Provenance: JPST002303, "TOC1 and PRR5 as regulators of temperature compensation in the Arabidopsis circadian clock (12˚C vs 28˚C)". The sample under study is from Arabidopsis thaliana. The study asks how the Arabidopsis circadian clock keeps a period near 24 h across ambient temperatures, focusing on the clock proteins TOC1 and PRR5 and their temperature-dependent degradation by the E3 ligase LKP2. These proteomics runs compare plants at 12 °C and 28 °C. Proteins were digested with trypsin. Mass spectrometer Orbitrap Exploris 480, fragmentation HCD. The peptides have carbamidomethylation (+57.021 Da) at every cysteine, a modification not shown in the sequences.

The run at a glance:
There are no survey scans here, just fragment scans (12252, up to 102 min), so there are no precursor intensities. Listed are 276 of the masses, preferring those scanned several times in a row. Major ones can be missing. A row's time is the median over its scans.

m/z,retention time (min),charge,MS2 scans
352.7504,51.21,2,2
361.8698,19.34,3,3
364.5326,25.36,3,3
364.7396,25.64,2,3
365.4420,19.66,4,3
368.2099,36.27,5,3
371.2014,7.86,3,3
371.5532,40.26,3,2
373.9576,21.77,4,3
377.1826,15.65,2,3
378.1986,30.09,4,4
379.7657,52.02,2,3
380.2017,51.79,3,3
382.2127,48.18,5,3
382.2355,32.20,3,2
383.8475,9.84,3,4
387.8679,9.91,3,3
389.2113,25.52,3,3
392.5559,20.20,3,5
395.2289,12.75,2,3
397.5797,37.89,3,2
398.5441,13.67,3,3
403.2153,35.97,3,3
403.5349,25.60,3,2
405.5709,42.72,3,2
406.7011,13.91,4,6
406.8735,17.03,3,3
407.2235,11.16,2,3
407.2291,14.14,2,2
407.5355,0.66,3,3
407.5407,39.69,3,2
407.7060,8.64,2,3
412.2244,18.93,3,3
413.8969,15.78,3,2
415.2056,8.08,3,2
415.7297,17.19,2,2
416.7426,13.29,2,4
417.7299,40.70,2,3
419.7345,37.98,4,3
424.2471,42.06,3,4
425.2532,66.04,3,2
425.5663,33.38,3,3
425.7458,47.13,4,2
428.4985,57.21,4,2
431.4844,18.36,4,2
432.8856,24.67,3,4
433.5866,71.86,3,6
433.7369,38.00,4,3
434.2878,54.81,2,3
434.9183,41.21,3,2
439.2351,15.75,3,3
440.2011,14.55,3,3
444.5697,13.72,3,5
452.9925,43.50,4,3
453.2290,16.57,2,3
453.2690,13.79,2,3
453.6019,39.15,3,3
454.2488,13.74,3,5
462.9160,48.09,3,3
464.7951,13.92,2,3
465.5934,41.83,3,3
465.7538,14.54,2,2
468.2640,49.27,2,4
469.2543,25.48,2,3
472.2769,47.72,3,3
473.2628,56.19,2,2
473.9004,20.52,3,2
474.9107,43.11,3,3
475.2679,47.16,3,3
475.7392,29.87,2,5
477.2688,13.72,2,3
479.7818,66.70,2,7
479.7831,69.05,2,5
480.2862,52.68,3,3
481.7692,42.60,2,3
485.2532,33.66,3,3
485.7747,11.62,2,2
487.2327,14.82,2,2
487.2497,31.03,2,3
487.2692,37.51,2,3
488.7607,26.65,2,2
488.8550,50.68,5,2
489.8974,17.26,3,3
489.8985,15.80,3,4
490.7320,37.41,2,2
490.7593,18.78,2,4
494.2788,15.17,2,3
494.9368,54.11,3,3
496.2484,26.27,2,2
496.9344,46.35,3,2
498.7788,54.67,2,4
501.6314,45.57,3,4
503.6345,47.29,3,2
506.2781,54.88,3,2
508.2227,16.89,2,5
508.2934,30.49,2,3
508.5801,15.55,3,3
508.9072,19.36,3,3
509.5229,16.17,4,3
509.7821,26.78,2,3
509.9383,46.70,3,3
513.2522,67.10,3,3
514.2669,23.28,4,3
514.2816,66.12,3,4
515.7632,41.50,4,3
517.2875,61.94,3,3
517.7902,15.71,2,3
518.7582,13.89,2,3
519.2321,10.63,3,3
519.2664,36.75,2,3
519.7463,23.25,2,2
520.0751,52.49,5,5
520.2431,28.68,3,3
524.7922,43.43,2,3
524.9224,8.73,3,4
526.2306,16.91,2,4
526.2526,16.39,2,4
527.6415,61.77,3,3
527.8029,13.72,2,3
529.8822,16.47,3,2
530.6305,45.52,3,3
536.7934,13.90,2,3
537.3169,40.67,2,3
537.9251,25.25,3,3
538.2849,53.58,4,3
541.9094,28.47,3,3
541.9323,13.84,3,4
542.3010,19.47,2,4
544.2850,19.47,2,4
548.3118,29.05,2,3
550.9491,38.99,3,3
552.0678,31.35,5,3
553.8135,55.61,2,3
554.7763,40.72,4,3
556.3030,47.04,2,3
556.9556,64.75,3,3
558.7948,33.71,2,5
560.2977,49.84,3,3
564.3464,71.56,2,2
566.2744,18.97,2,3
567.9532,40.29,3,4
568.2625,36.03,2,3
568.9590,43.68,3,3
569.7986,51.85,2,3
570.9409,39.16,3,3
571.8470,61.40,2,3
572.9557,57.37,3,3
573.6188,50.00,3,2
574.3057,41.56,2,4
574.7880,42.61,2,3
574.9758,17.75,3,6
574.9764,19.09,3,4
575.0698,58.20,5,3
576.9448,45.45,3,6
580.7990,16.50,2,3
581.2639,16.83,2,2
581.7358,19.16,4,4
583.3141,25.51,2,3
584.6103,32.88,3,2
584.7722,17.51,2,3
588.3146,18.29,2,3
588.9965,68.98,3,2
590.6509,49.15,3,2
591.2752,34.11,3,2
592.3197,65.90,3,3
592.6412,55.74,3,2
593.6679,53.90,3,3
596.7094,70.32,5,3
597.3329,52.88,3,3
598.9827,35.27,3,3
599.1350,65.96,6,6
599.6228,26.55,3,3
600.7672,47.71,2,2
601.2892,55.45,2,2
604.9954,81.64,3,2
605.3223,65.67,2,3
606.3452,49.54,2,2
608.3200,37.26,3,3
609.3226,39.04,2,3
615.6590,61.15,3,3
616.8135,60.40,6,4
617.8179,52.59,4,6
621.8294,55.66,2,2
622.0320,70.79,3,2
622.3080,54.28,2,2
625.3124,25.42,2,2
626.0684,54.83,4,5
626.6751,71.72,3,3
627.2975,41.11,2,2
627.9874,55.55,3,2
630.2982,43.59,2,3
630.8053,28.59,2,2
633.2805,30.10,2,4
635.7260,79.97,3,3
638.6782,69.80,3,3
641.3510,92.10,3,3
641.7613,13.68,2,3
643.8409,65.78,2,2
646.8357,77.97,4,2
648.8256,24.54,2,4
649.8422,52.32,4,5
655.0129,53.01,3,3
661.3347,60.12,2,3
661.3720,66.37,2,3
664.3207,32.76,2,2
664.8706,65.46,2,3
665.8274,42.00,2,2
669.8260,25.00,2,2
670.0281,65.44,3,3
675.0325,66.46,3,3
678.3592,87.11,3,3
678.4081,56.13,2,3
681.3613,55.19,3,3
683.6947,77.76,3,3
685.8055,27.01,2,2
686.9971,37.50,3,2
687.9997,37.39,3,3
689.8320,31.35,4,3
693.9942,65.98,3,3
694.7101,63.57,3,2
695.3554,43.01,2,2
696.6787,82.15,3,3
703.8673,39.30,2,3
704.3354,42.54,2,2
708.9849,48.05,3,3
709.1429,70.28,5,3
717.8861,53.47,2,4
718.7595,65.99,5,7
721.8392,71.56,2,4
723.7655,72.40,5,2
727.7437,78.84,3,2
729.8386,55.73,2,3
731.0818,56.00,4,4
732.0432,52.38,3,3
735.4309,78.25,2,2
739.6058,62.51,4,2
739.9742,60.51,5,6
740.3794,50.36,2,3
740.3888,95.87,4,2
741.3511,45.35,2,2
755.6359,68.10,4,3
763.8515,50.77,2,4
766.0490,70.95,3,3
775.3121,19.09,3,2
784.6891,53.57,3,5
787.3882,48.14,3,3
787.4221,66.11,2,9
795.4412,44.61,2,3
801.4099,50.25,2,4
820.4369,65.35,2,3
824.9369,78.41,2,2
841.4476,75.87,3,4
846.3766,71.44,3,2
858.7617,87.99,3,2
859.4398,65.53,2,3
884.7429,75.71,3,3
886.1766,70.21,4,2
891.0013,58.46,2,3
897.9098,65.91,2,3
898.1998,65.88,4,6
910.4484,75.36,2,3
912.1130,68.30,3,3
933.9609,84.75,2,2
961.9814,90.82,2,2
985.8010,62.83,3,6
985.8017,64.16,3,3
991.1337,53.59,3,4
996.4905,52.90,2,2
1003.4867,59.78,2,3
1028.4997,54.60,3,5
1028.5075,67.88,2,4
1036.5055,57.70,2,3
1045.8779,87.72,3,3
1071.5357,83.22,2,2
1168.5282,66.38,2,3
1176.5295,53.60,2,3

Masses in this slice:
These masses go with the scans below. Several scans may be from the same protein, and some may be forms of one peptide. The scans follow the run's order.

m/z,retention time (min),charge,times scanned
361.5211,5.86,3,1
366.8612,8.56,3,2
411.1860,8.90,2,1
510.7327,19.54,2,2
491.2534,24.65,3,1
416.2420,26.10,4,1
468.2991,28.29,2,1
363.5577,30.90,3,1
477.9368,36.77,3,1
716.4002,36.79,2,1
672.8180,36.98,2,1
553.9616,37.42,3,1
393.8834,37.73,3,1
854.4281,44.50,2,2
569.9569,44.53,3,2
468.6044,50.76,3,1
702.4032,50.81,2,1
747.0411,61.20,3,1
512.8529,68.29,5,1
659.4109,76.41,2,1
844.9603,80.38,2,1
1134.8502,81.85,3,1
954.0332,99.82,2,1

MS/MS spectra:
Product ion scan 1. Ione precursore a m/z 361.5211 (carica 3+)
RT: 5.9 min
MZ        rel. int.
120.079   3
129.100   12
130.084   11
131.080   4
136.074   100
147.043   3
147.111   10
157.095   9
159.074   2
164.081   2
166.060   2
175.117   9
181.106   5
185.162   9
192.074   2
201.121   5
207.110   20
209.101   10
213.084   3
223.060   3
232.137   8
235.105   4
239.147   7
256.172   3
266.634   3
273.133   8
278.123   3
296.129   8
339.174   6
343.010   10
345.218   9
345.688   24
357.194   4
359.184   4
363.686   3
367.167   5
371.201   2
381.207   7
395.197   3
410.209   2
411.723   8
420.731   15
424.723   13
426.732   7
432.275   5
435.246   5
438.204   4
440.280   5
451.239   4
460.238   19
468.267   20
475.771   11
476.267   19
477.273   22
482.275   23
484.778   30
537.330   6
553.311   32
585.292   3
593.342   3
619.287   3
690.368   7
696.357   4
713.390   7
Potential peptides:
- YASAHAHLGR [very high]
Peak identities: 175.117 y1, 232.137 y2, 345.218 y3, 482.275 y4, 553.311 y5, 690.368 y6, 345.688 y6++, 381.207 y7++, 424.723 y8++, 460.238 y9++, 235.105 b2, 451.239 y9-H2O++, 207.110 a2, 131.080 internal AS-CO, 159.074 internal AS, 181.106 internal AH-CO, 209.101 internal AH, 296.129 internal SAH, 367.167 internal ASAH, 136.074 Y immonium

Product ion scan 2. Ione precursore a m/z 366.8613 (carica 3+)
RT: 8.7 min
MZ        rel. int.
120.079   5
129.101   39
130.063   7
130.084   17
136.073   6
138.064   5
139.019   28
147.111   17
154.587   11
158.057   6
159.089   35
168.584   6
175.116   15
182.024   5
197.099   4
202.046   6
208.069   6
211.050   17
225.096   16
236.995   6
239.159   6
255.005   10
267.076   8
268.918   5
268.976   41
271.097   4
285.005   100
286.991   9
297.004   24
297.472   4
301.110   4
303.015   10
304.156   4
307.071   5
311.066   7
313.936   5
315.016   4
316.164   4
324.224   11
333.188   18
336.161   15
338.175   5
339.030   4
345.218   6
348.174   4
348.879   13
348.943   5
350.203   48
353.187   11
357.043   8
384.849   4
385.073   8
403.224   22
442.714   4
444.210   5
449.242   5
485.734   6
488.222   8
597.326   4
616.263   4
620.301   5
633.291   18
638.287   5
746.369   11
Potential peptides:
- KSHLGNEWK [very high]
Peak identities: 147.111 y1, 333.188 y2, 633.291 y5, 746.369 y6, 485.734 y8++, 353.187 b3, 129.101 y1-H2O, 130.084 y1-NH3, 316.164 y2-NH3, 616.263 y5-NH3, 336.161 b3-NH3, 168.584 b3-NH3++, 449.242 b4-NH3, 620.301 b6-NH3, 301.110 internal GNE, 159.089 W immonium

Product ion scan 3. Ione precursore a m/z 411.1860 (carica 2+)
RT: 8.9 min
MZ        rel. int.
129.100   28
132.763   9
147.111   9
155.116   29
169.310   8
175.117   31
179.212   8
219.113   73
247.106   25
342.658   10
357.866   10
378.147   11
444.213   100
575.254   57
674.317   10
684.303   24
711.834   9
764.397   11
Potential peptides:
- M[Oxidation]VMPGDR [very high]
Peak identities: 175.117 y1, 444.213 y4, 575.254 y5, 674.317 y6, 247.106 b2, 378.147 b3, 219.113 a2

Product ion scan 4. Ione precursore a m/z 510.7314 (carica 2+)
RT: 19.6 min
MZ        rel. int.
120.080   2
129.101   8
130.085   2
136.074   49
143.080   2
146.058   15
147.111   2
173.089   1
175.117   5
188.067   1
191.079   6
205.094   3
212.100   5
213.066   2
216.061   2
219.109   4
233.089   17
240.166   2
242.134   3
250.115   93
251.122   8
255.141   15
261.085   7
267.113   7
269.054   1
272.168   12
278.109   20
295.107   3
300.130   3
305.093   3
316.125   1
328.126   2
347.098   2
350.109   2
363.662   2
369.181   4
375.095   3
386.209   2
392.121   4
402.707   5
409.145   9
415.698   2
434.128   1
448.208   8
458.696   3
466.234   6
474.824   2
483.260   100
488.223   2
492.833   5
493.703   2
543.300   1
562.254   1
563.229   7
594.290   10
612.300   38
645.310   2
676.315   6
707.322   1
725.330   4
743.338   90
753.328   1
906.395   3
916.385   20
Potential peptides:
- NYMEPNPR [very high]
Peak identities: 175.117 y1, 272.168 y2, 386.209 y3, 483.260 y4, 242.134 y4++, 612.300 y5, 743.338 y6, 906.395 y7, 278.109 b2, 409.145 b3, 255.141 y2-NH3, 369.181 y3-NH3, 466.234 y4-NH3, 594.290 y5-H2O, 725.330 y6-H2O, 363.662 y6-NH3++, 261.085 b2-NH3, 392.121 b3-NH3, 250.115 a2, 212.100 internal PN, 267.113 internal YM-CO, 295.107 internal YM, 136.074 Y immonium

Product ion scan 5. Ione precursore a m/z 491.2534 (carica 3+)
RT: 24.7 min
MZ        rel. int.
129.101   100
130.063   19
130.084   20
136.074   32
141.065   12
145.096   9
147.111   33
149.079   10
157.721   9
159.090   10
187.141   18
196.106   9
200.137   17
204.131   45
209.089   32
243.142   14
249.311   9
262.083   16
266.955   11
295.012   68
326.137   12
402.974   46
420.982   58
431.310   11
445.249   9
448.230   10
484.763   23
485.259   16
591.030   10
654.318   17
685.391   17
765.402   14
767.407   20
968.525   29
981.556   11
Potential peptides:
- NKTCPWLRPDGK [high]
Peak identities: 147.111 y1, 204.131 y2, 685.391 y6, 968.525 y8, 484.763 y8++, 243.142 b2, 129.101 y1-H2O, 130.084 y1-NH3, 654.318 b11-H2O++, 159.090 W immonium

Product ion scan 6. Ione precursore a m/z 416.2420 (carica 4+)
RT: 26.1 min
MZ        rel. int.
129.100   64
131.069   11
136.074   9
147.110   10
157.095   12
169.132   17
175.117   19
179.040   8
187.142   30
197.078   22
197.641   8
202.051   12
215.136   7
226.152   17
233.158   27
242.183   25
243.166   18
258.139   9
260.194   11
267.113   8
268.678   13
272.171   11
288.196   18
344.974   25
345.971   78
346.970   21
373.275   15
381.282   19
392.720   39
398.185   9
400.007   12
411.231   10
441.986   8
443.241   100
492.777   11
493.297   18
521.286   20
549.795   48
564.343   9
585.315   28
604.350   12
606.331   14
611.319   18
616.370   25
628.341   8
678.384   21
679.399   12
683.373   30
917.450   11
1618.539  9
Potential peptides:
- APKPVAGGVTGVAERPR [very high]
Peak identities: 175.117 y1, 272.171 y2, 628.341 y5, 392.720 y7++, 443.241 y8++, 492.777 y9++, 521.286 y10++, 549.795 y11++, 585.315 y12++, 683.373 y14++, 564.343 b6, 678.384 b8, 611.319 y5-NH3

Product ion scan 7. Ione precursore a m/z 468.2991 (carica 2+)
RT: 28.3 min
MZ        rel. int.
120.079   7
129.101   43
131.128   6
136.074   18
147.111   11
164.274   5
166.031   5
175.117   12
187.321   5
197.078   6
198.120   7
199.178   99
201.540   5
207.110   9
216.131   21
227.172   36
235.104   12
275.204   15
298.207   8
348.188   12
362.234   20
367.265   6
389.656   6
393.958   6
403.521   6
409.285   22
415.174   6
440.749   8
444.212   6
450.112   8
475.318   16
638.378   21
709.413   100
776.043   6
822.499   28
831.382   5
Potential peptides:
- LLAYLSKK [very high]
Peak identities: 147.111 y1, 275.204 y2, 362.234 y3, 475.318 y4, 638.378 y5, 709.413 y6, 822.499 y7, 227.172 b2, 298.207 b3, 129.101 y1-H2O, 199.178 a2, 198.120 internal SK-H2O, 207.110 internal AY-CO, 216.131 internal SK, 235.104 internal AY, 348.188 internal LAY, 136.074 Y immonium

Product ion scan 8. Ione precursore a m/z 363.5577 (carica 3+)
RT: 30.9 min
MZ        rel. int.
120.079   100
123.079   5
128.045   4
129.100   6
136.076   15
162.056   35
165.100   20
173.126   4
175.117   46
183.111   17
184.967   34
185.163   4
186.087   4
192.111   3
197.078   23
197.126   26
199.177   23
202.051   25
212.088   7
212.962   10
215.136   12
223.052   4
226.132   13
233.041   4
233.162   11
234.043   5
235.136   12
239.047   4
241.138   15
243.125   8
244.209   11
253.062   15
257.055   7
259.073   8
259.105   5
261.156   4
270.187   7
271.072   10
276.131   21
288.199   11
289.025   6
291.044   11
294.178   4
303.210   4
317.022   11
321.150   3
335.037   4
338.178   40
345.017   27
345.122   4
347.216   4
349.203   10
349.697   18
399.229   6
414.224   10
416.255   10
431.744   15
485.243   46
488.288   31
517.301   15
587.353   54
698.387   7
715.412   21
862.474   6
Potential peptides:
- IIFQVGQKR [very high]
Peak identities: 175.117 y1, 303.210 y2, 488.288 y4, 587.353 y5, 294.178 y5++, 715.412 y6, 862.474 y7, 431.744 y7++, 698.387 y6-NH3, 349.697 y6-NH3++, 199.177 a2, 120.079 F immonium

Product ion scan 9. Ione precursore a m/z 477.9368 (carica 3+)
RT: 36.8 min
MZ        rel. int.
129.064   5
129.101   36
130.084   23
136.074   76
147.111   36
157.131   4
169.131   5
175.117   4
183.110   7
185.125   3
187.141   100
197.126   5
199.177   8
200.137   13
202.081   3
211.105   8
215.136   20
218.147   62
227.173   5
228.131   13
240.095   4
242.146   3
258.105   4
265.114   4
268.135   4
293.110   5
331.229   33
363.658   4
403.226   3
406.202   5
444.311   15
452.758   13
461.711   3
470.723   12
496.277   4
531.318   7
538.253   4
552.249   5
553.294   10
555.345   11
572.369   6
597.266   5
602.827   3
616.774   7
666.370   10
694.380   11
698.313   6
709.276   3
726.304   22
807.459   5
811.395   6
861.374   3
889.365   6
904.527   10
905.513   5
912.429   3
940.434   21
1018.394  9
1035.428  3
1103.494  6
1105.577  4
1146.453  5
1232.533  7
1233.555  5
Potential peptides:
- VQVGGSPLYKVER [very high]
Peak identities: 175.117 y1, 403.226 y3, 531.318 y4, 694.380 y5, 807.459 y6, 904.527 y7, 452.758 y7++, 496.277 y8++, 1105.577 y10, 553.294 y10++, 602.827 y11++, 228.131 b2, 211.105 b2-NH3, 200.137 a2, 202.081 internal GGS, 136.074 Y immonium

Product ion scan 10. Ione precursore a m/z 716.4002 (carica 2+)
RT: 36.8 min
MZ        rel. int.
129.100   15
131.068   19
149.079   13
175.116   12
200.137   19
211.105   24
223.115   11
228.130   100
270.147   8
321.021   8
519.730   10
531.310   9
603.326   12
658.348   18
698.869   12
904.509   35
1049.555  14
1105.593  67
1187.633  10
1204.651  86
Same neutral mass as scan 9, at another charge and at about the same time. Recurring here: that scan's b2, y1, y4, y7 and y10.
Potential peptides:
- VQVGGSPLYKVER [high]
Peak identities: 175.116 y1, 531.310 y4, 904.509 y7, 1105.593 y10, 1204.651 y11, 228.130 b2, 1187.633 y11-NH3, 658.348 y12-NH3++, 211.105 b2-NH3, 200.137 a2

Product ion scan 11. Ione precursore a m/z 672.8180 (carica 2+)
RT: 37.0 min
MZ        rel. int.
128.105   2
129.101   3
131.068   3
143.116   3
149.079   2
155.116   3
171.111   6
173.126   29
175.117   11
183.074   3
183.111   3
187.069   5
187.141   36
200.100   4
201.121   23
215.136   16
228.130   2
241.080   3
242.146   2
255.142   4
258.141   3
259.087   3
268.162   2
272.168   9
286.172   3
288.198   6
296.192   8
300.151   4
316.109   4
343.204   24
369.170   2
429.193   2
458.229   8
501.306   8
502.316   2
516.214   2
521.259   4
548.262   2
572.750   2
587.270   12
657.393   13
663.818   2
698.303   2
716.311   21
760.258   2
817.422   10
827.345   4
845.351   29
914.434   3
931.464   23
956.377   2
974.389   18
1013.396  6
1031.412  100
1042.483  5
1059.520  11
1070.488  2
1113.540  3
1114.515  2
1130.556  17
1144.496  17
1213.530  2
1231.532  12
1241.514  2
Potential peptides:
- LSIGEEEEDAPR [very high]
Peak identities: 175.117 y1, 272.168 y2, 343.204 y3, 458.229 y4, 587.270 y5, 716.311 y6, 845.351 y7, 974.389 y8, 1031.412 y9, 516.214 y9++, 1144.496 y10, 572.750 y10++, 1231.532 y11, 201.121 b2, 255.142 y2-NH3, 698.303 y6-H2O, 827.345 y7-H2O, 956.377 y8-H2O, 1013.396 y9-H2O, 183.111 b2-H2O, 296.192 b3-H2O, 173.126 a2, 143.116 internal IG-CO, 171.111 internal IG, 187.069 internal GE, 241.080 internal EE-H2O, 258.141 internal SIG, 259.087 internal EE, 300.151 internal IGE, 316.109 internal GEE, 429.193 internal IGEE
Likely co-fragmented peptide: TLAQNCGVNVIR (2+, m/z 672.86): 215.136 b2, 286.172 b3, 288.198 y2, 501.306 y4, 657.393 y6, 817.422 y7, 931.464 y8, 1059.520 y9, 1130.556 y10

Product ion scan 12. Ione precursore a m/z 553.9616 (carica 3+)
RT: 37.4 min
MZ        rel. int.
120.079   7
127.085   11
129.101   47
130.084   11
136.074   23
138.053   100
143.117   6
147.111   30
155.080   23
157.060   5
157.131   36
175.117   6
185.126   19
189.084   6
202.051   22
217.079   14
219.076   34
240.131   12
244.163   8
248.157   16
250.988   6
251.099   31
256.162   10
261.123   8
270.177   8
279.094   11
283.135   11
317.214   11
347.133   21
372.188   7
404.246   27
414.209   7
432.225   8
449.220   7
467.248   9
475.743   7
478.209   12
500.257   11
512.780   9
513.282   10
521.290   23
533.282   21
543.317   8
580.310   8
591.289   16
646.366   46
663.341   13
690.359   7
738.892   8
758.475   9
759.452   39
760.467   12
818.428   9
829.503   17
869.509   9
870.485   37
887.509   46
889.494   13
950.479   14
Potential peptides:
- SNKHLYVQVIDDTK [high]
Peak identities: 147.111 y1, 248.157 y2, 478.209 y4, 591.289 y5, 690.359 y6, 580.310 b5, 372.188 b6++, 129.101 y1-H2O, 130.084 y1-NH3, 449.220 b4-H2O, 136.074 Y immonium
Likely co-fragmented peptide: AM[Oxidation]QLLESGLK (2+, m/z 553.30): 219.076 b2, 317.214 y3, 347.133 b3, 404.246 y4, 533.282 y5, 646.366 y6, 759.452 y7, 887.509 y8

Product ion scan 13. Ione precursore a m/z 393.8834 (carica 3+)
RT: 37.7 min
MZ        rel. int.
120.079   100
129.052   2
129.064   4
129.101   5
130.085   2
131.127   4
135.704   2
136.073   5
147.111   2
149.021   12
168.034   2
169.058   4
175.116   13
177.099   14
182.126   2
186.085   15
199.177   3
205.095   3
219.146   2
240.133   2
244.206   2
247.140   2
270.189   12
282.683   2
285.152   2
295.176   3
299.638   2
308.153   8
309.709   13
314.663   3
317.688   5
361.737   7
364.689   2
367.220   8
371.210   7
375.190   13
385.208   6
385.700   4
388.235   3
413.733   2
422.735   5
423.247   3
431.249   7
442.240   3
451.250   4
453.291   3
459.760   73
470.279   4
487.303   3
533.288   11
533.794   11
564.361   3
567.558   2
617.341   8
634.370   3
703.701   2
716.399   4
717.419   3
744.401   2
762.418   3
Potential peptides:
- GGFGQVFVGRR [very high]
Peak identities: 175.116 y1, 388.235 y3, 487.303 y4, 634.370 y5, 317.688 y5++, 367.220 y6++, 431.249 y7++, 459.760 y8++, 533.288 y9++, 371.210 y3-NH3, 470.279 y4-NH3, 617.341 y5-NH3, 422.735 y7-NH3++, 451.250 y8-NH3++, 177.099 internal GF-CO, 186.085 internal GQ, 205.095 internal GF, 219.146 internal VF-CO, 247.140 internal VF, 285.152 internal GQV, 120.079 F immonium, 533.794 y9++ isotope

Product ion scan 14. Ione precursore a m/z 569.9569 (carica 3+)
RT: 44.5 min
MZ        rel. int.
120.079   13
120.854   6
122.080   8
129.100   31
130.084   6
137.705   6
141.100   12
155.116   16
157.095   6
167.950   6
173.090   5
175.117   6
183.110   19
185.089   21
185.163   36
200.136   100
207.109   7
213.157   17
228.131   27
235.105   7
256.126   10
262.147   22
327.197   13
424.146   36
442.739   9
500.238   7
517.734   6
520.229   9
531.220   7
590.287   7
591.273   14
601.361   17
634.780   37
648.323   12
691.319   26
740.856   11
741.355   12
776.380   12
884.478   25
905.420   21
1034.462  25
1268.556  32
Potential peptides:
- NIVISFEEQKEESR [very high]
Peak identities: 175.117 y1, 262.147 y2, 520.229 y4, 648.323 y5, 776.380 y6, 905.420 y7, 1034.462 y8, 517.734 y8++, 591.273 y9++, 1268.556 y10, 634.780 y10++, 691.319 y11++, 740.856 y12++, 228.131 b2, 327.197 b3, 200.136 a2, 185.163 internal IV-CO, 207.109 internal SF-CO, 213.157 internal IV, 235.105 internal SF, 120.079 F immonium, 741.355 y12++ isotope

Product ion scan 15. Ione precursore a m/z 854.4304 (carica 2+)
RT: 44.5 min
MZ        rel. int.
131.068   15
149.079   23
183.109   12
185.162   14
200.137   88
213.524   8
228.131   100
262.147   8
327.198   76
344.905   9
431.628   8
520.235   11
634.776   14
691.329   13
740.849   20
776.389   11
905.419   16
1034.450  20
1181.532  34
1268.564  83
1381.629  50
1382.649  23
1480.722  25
The same neutral mass as scan 14, in a different charge state and at about the same time. Shared peaks include that scan's y4, y6, y7, y8, y10, y10++, y11++ and y12++.
Potential peptides:
- NIVISFEEQKEESR [very high]
Peak identities: 262.147 y2, 520.235 y4, 776.389 y6, 905.419 y7, 1034.450 y8, 1181.532 y9, 1268.564 y10, 634.776 y10++, 1381.629 y11, 691.329 y11++, 1480.722 y12, 740.849 y12++, 228.131 b2, 327.198 b3, 200.137 a2

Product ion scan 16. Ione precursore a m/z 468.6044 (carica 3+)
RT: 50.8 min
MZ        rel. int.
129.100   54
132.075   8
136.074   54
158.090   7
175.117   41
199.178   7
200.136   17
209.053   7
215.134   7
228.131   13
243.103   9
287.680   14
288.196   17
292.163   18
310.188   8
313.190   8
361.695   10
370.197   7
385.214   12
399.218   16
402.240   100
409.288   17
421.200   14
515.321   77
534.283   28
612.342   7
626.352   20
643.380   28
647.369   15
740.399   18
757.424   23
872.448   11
Potential peptides:
- YKELINQLNIR [very high]
Peak identities: 175.117 y1, 288.196 y2, 402.240 y3, 515.321 y4, 643.380 y5, 757.424 y6, 292.163 b2, 421.200 b3, 534.283 b4, 647.369 b5, 158.090 y1-NH3, 385.214 y3-NH3, 626.352 y5-NH3, 740.399 y6-NH3, 612.342 y10-NH3++, 872.448 b7-NH3, 200.136 internal IN-CO, 228.131 internal IN, 243.103 internal NQ, 136.074 Y immonium

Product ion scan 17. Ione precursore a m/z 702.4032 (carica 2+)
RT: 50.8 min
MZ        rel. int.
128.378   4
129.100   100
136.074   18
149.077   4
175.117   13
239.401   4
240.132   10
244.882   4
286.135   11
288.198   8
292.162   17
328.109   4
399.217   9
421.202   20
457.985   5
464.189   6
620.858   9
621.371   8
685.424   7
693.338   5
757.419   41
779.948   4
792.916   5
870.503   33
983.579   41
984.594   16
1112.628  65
Same neutral mass as scan 16, at another charge and at about the same time. The peaks in common include scan 16's b2, b3, y1, y2 and y6.
Potential peptides:
- YKELINQLNIR [very high]
Peak identities: 175.117 y1, 288.198 y2, 757.419 y6, 870.503 y7, 983.579 y8, 1112.628 y9, 620.858 y10++, 292.162 b2, 421.202 b3, 136.074 Y immonium

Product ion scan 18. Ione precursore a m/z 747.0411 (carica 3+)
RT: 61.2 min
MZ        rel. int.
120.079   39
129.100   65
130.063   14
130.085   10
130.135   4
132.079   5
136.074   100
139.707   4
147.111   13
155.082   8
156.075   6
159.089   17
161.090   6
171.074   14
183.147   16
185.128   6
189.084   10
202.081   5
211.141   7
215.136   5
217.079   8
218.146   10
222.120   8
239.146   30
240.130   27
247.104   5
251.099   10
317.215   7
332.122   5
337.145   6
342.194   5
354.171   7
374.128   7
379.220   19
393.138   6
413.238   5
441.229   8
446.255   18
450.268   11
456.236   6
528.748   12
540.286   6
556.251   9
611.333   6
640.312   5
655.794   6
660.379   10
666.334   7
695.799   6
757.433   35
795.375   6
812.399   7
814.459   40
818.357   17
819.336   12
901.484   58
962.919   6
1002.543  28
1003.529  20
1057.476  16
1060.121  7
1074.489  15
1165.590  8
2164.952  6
Potential peptides:
- QKPISEEFDYTSGPTIEVAK [very high]
Peak identities: 147.111 y1, 218.146 y2, 317.215 y3, 446.255 y4, 660.379 y6, 757.433 y7, 379.220 y7++, 814.459 y8, 901.484 y9, 1002.543 y10, 1165.590 y11, 812.399 b7, 1074.489 b9, 129.100 y1-H2O, 130.085 y1-NH3, 239.146 b2-H2O, 240.130 b2-NH3, 120.079 b2-H2O++, 450.268 b4-NH3, 666.334 b6-NH3, 795.375 b7-NH3, 1057.476 b9-NH3, 528.748 b9-H2O++, 161.090 internal TS-CO, 171.074 internal TS-H2O, 183.147 internal PI-CO, 189.084 internal TS, 211.141 internal PI, 215.136 internal TI, 217.079 internal SE, 342.194 internal IEV, 441.229 internal PTIE, 556.251 internal PISEE, 611.333 internal PTIEVA, 136.074 Y immonium

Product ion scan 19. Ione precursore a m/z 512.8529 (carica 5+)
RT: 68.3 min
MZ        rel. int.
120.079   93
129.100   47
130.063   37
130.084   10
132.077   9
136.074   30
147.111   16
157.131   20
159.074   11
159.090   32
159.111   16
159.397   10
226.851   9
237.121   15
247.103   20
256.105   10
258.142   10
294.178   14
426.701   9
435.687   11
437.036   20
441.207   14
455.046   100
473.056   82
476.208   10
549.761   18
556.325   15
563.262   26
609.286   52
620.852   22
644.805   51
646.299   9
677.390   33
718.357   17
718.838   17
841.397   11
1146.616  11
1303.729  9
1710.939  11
Potential peptides:
- KEEGGRHSPFFAGYRPQFYMR [high]
Peak identities: 841.397 y6, 609.286 y9++, 644.805 y10++, 258.142 b2, 441.207 b8++, 563.262 b10++, 120.079 F immonium, 136.074 Y immonium

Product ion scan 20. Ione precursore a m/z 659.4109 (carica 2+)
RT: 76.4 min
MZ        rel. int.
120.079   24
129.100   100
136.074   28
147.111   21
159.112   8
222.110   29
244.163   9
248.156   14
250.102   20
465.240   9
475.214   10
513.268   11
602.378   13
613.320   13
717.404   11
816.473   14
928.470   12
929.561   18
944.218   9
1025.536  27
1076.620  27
Potential peptides:
- KLFLVDLGLATK [very high]
Peak identities: 147.111 y1, 248.156 y2, 602.378 y6, 717.404 y7, 816.473 y8, 929.561 y9, 1076.620 y10, 129.100 y1-H2O, 120.079 F immonium

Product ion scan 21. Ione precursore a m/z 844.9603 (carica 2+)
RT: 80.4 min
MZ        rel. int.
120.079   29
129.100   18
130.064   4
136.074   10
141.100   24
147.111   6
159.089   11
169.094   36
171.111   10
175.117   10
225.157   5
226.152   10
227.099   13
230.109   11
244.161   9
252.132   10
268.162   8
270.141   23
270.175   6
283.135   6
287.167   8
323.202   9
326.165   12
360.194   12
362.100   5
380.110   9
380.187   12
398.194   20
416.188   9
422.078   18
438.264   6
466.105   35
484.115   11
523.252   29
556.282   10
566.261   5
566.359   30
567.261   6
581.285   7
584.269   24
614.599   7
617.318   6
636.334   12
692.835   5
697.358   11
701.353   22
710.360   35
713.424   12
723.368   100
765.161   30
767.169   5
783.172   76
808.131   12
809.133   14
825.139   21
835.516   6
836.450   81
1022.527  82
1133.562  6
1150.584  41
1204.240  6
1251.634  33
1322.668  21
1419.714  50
Potential peptides:
- LGVPATQWISIYNAR [very high]
Peak identities: 175.117 y1, 360.194 y3, 523.252 y4, 636.334 y5, 723.368 y6, 836.450 y7, 1022.527 y8, 1150.584 y9, 1251.634 y10, 1322.668 y11, 1419.714 y12, 710.360 y12++, 171.111 b2, 270.175 b3, 438.264 b5, 1133.562 y9-NH3, 617.318 y10-H2O++, 701.353 y12-H2O++, 141.100 internal PA-CO, 169.094 internal PA, 230.109 internal TQ, 252.132 internal PAT-H2O, 268.162 internal VPA, 270.141 internal PAT, 416.188 internal TQW, 697.358 internal PATQWI, 136.074 Y immonium, 159.089 W immonium

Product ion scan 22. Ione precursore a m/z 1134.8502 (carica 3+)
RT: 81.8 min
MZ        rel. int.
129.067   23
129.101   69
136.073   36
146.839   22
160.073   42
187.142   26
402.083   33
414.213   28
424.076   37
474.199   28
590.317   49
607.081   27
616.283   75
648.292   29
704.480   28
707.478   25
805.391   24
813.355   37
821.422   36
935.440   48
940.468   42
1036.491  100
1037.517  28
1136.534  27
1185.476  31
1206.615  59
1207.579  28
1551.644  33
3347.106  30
Potential peptides:
- IHYMAPNIYCCGAGTAADTEAVTDMVSSQLR [low]
Peak identities: 590.317 y5, 935.440 y8, 1036.491 y9, 1206.615 y11, 414.213 b3, 616.283 b5, 940.468 b8, 1551.644 b13, 136.073 Y immonium

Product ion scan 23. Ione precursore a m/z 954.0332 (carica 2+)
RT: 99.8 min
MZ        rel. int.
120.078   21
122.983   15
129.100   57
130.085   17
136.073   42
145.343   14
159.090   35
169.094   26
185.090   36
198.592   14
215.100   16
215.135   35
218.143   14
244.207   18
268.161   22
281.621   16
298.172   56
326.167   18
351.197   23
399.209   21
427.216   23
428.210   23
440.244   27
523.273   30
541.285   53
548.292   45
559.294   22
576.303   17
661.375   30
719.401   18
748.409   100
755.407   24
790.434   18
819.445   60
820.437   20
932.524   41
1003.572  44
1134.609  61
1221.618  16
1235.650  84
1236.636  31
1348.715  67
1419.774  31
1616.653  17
Potential peptides:
- TTLTAALTMALASIGSSVAK [high]
Peak identities: 218.143 y2, 548.292 y6, 661.375 y7, 748.409 y8, 819.445 y9, 932.524 y10, 1003.572 y11, 1134.609 y12, 1235.650 y13, 1348.715 y14, 1419.774 y15, 129.100 y1-H2O, 130.085 y1-NH3, 559.294 y12-NH3++, 185.090 b2-H2O, 298.172 b3-H2O, 541.285 b6-H2O, 755.407 b8-H2O, 215.135 internal TL

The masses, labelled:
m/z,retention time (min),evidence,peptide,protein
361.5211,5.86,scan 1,YASAHAHLGR,non-specific serine/threonine protein kinase (A0A7G2EPX0)
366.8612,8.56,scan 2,KSHLGNEWK,RPS23B
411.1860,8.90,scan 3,M[Oxidation]VMPGDR,TUFA
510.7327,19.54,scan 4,NYMEPNPR,PBB1 (or a close relative)
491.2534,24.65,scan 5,NKTCPWLRPDGK,METK3
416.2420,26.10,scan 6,APKPVAGGVTGVAERPR,non-specific serine/threonine protein kinase (A0A7G2EPX0)
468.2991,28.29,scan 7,LLAYLSKK,rps15
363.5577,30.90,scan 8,IIFQVGQKR,non-specific serine/threonine protein kinase (A0A7G2EPX0)
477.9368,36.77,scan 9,VQVGGSPLYKVER,non-specific serine/threonine protein kinase (A0A7G2EPX0)
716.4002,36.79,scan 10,VQVGGSPLYKVER,non-specific serine/threonine protein kinase (A0A7G2EPX0)
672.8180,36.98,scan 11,LSIGEEEEDAPR,non-specific serine/threonine protein kinase (A0A7G2EPX0)
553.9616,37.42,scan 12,SNKHLYVQVIDDTK,RPL18
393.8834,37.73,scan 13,GGFGQVFVGRR,non-specific serine/threonine protein kinase (A0A7G2EPX0)
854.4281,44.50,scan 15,NIVISFEEQKEESR,rps15
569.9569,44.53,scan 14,NIVISFEEQKEESR,rps15
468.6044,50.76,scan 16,YKELINQLNIR,rps15
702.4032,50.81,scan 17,YKELINQLNIR,rps15
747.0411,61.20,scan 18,QKPISEEFDYTSGPTIEVAK,RPL18
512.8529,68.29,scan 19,KEEGGRHSPFFAGYRPQFYMR,TUFA
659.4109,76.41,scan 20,KLFLVDLGLATK,non-specific serine/threonine protein kinase (A0A7G2EPX0)
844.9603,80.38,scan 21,LGVPATQWISIYNAR,non-specific serine/threonine protein kinase (A0A7G2EPX0)
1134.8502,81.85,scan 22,IHYMAPNIYCCGAGTAADTEAVTDMVSSQLR (uncertain),"PBB1 (or a close relative), if the peptide is right"
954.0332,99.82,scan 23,TTLTAALTMALASIGSSVAK,TUFA

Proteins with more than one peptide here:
- Scans 1, 6, 8, 9, 10, 11, 13, 20 and 21: 8 peptides of non-specific serine/threonine protein kinase (AT9943_LOCUS10940, A0A7G2EPX0). These scans cover residues 210-226, 301-313, 318-328, 457-468, 493-502, 605-613, 616-627 and 632-646 of its 875 residues.
- Scans 3, 19 and 23: 3 peptides of Elongation factor Tu, chloroplastic (TUFA, P17745). These scans cover residues 93-112, 391-411 and 432-438 of its 476 residues.
- Scans 7, 14, 15, 16 and 17: 3 peptides of Small ribosomal subunit protein uS15c (rps15, P56805). These scans cover residues 4-17, 61-68 and 73-83 of its 88 residues.
- Scans 12 and 18: 2 peptides of Large ribosomal subunit protein uL18c (RPL18, Q9SX68). These scans cover residues 82-95 and 106-125 of its 170 residues.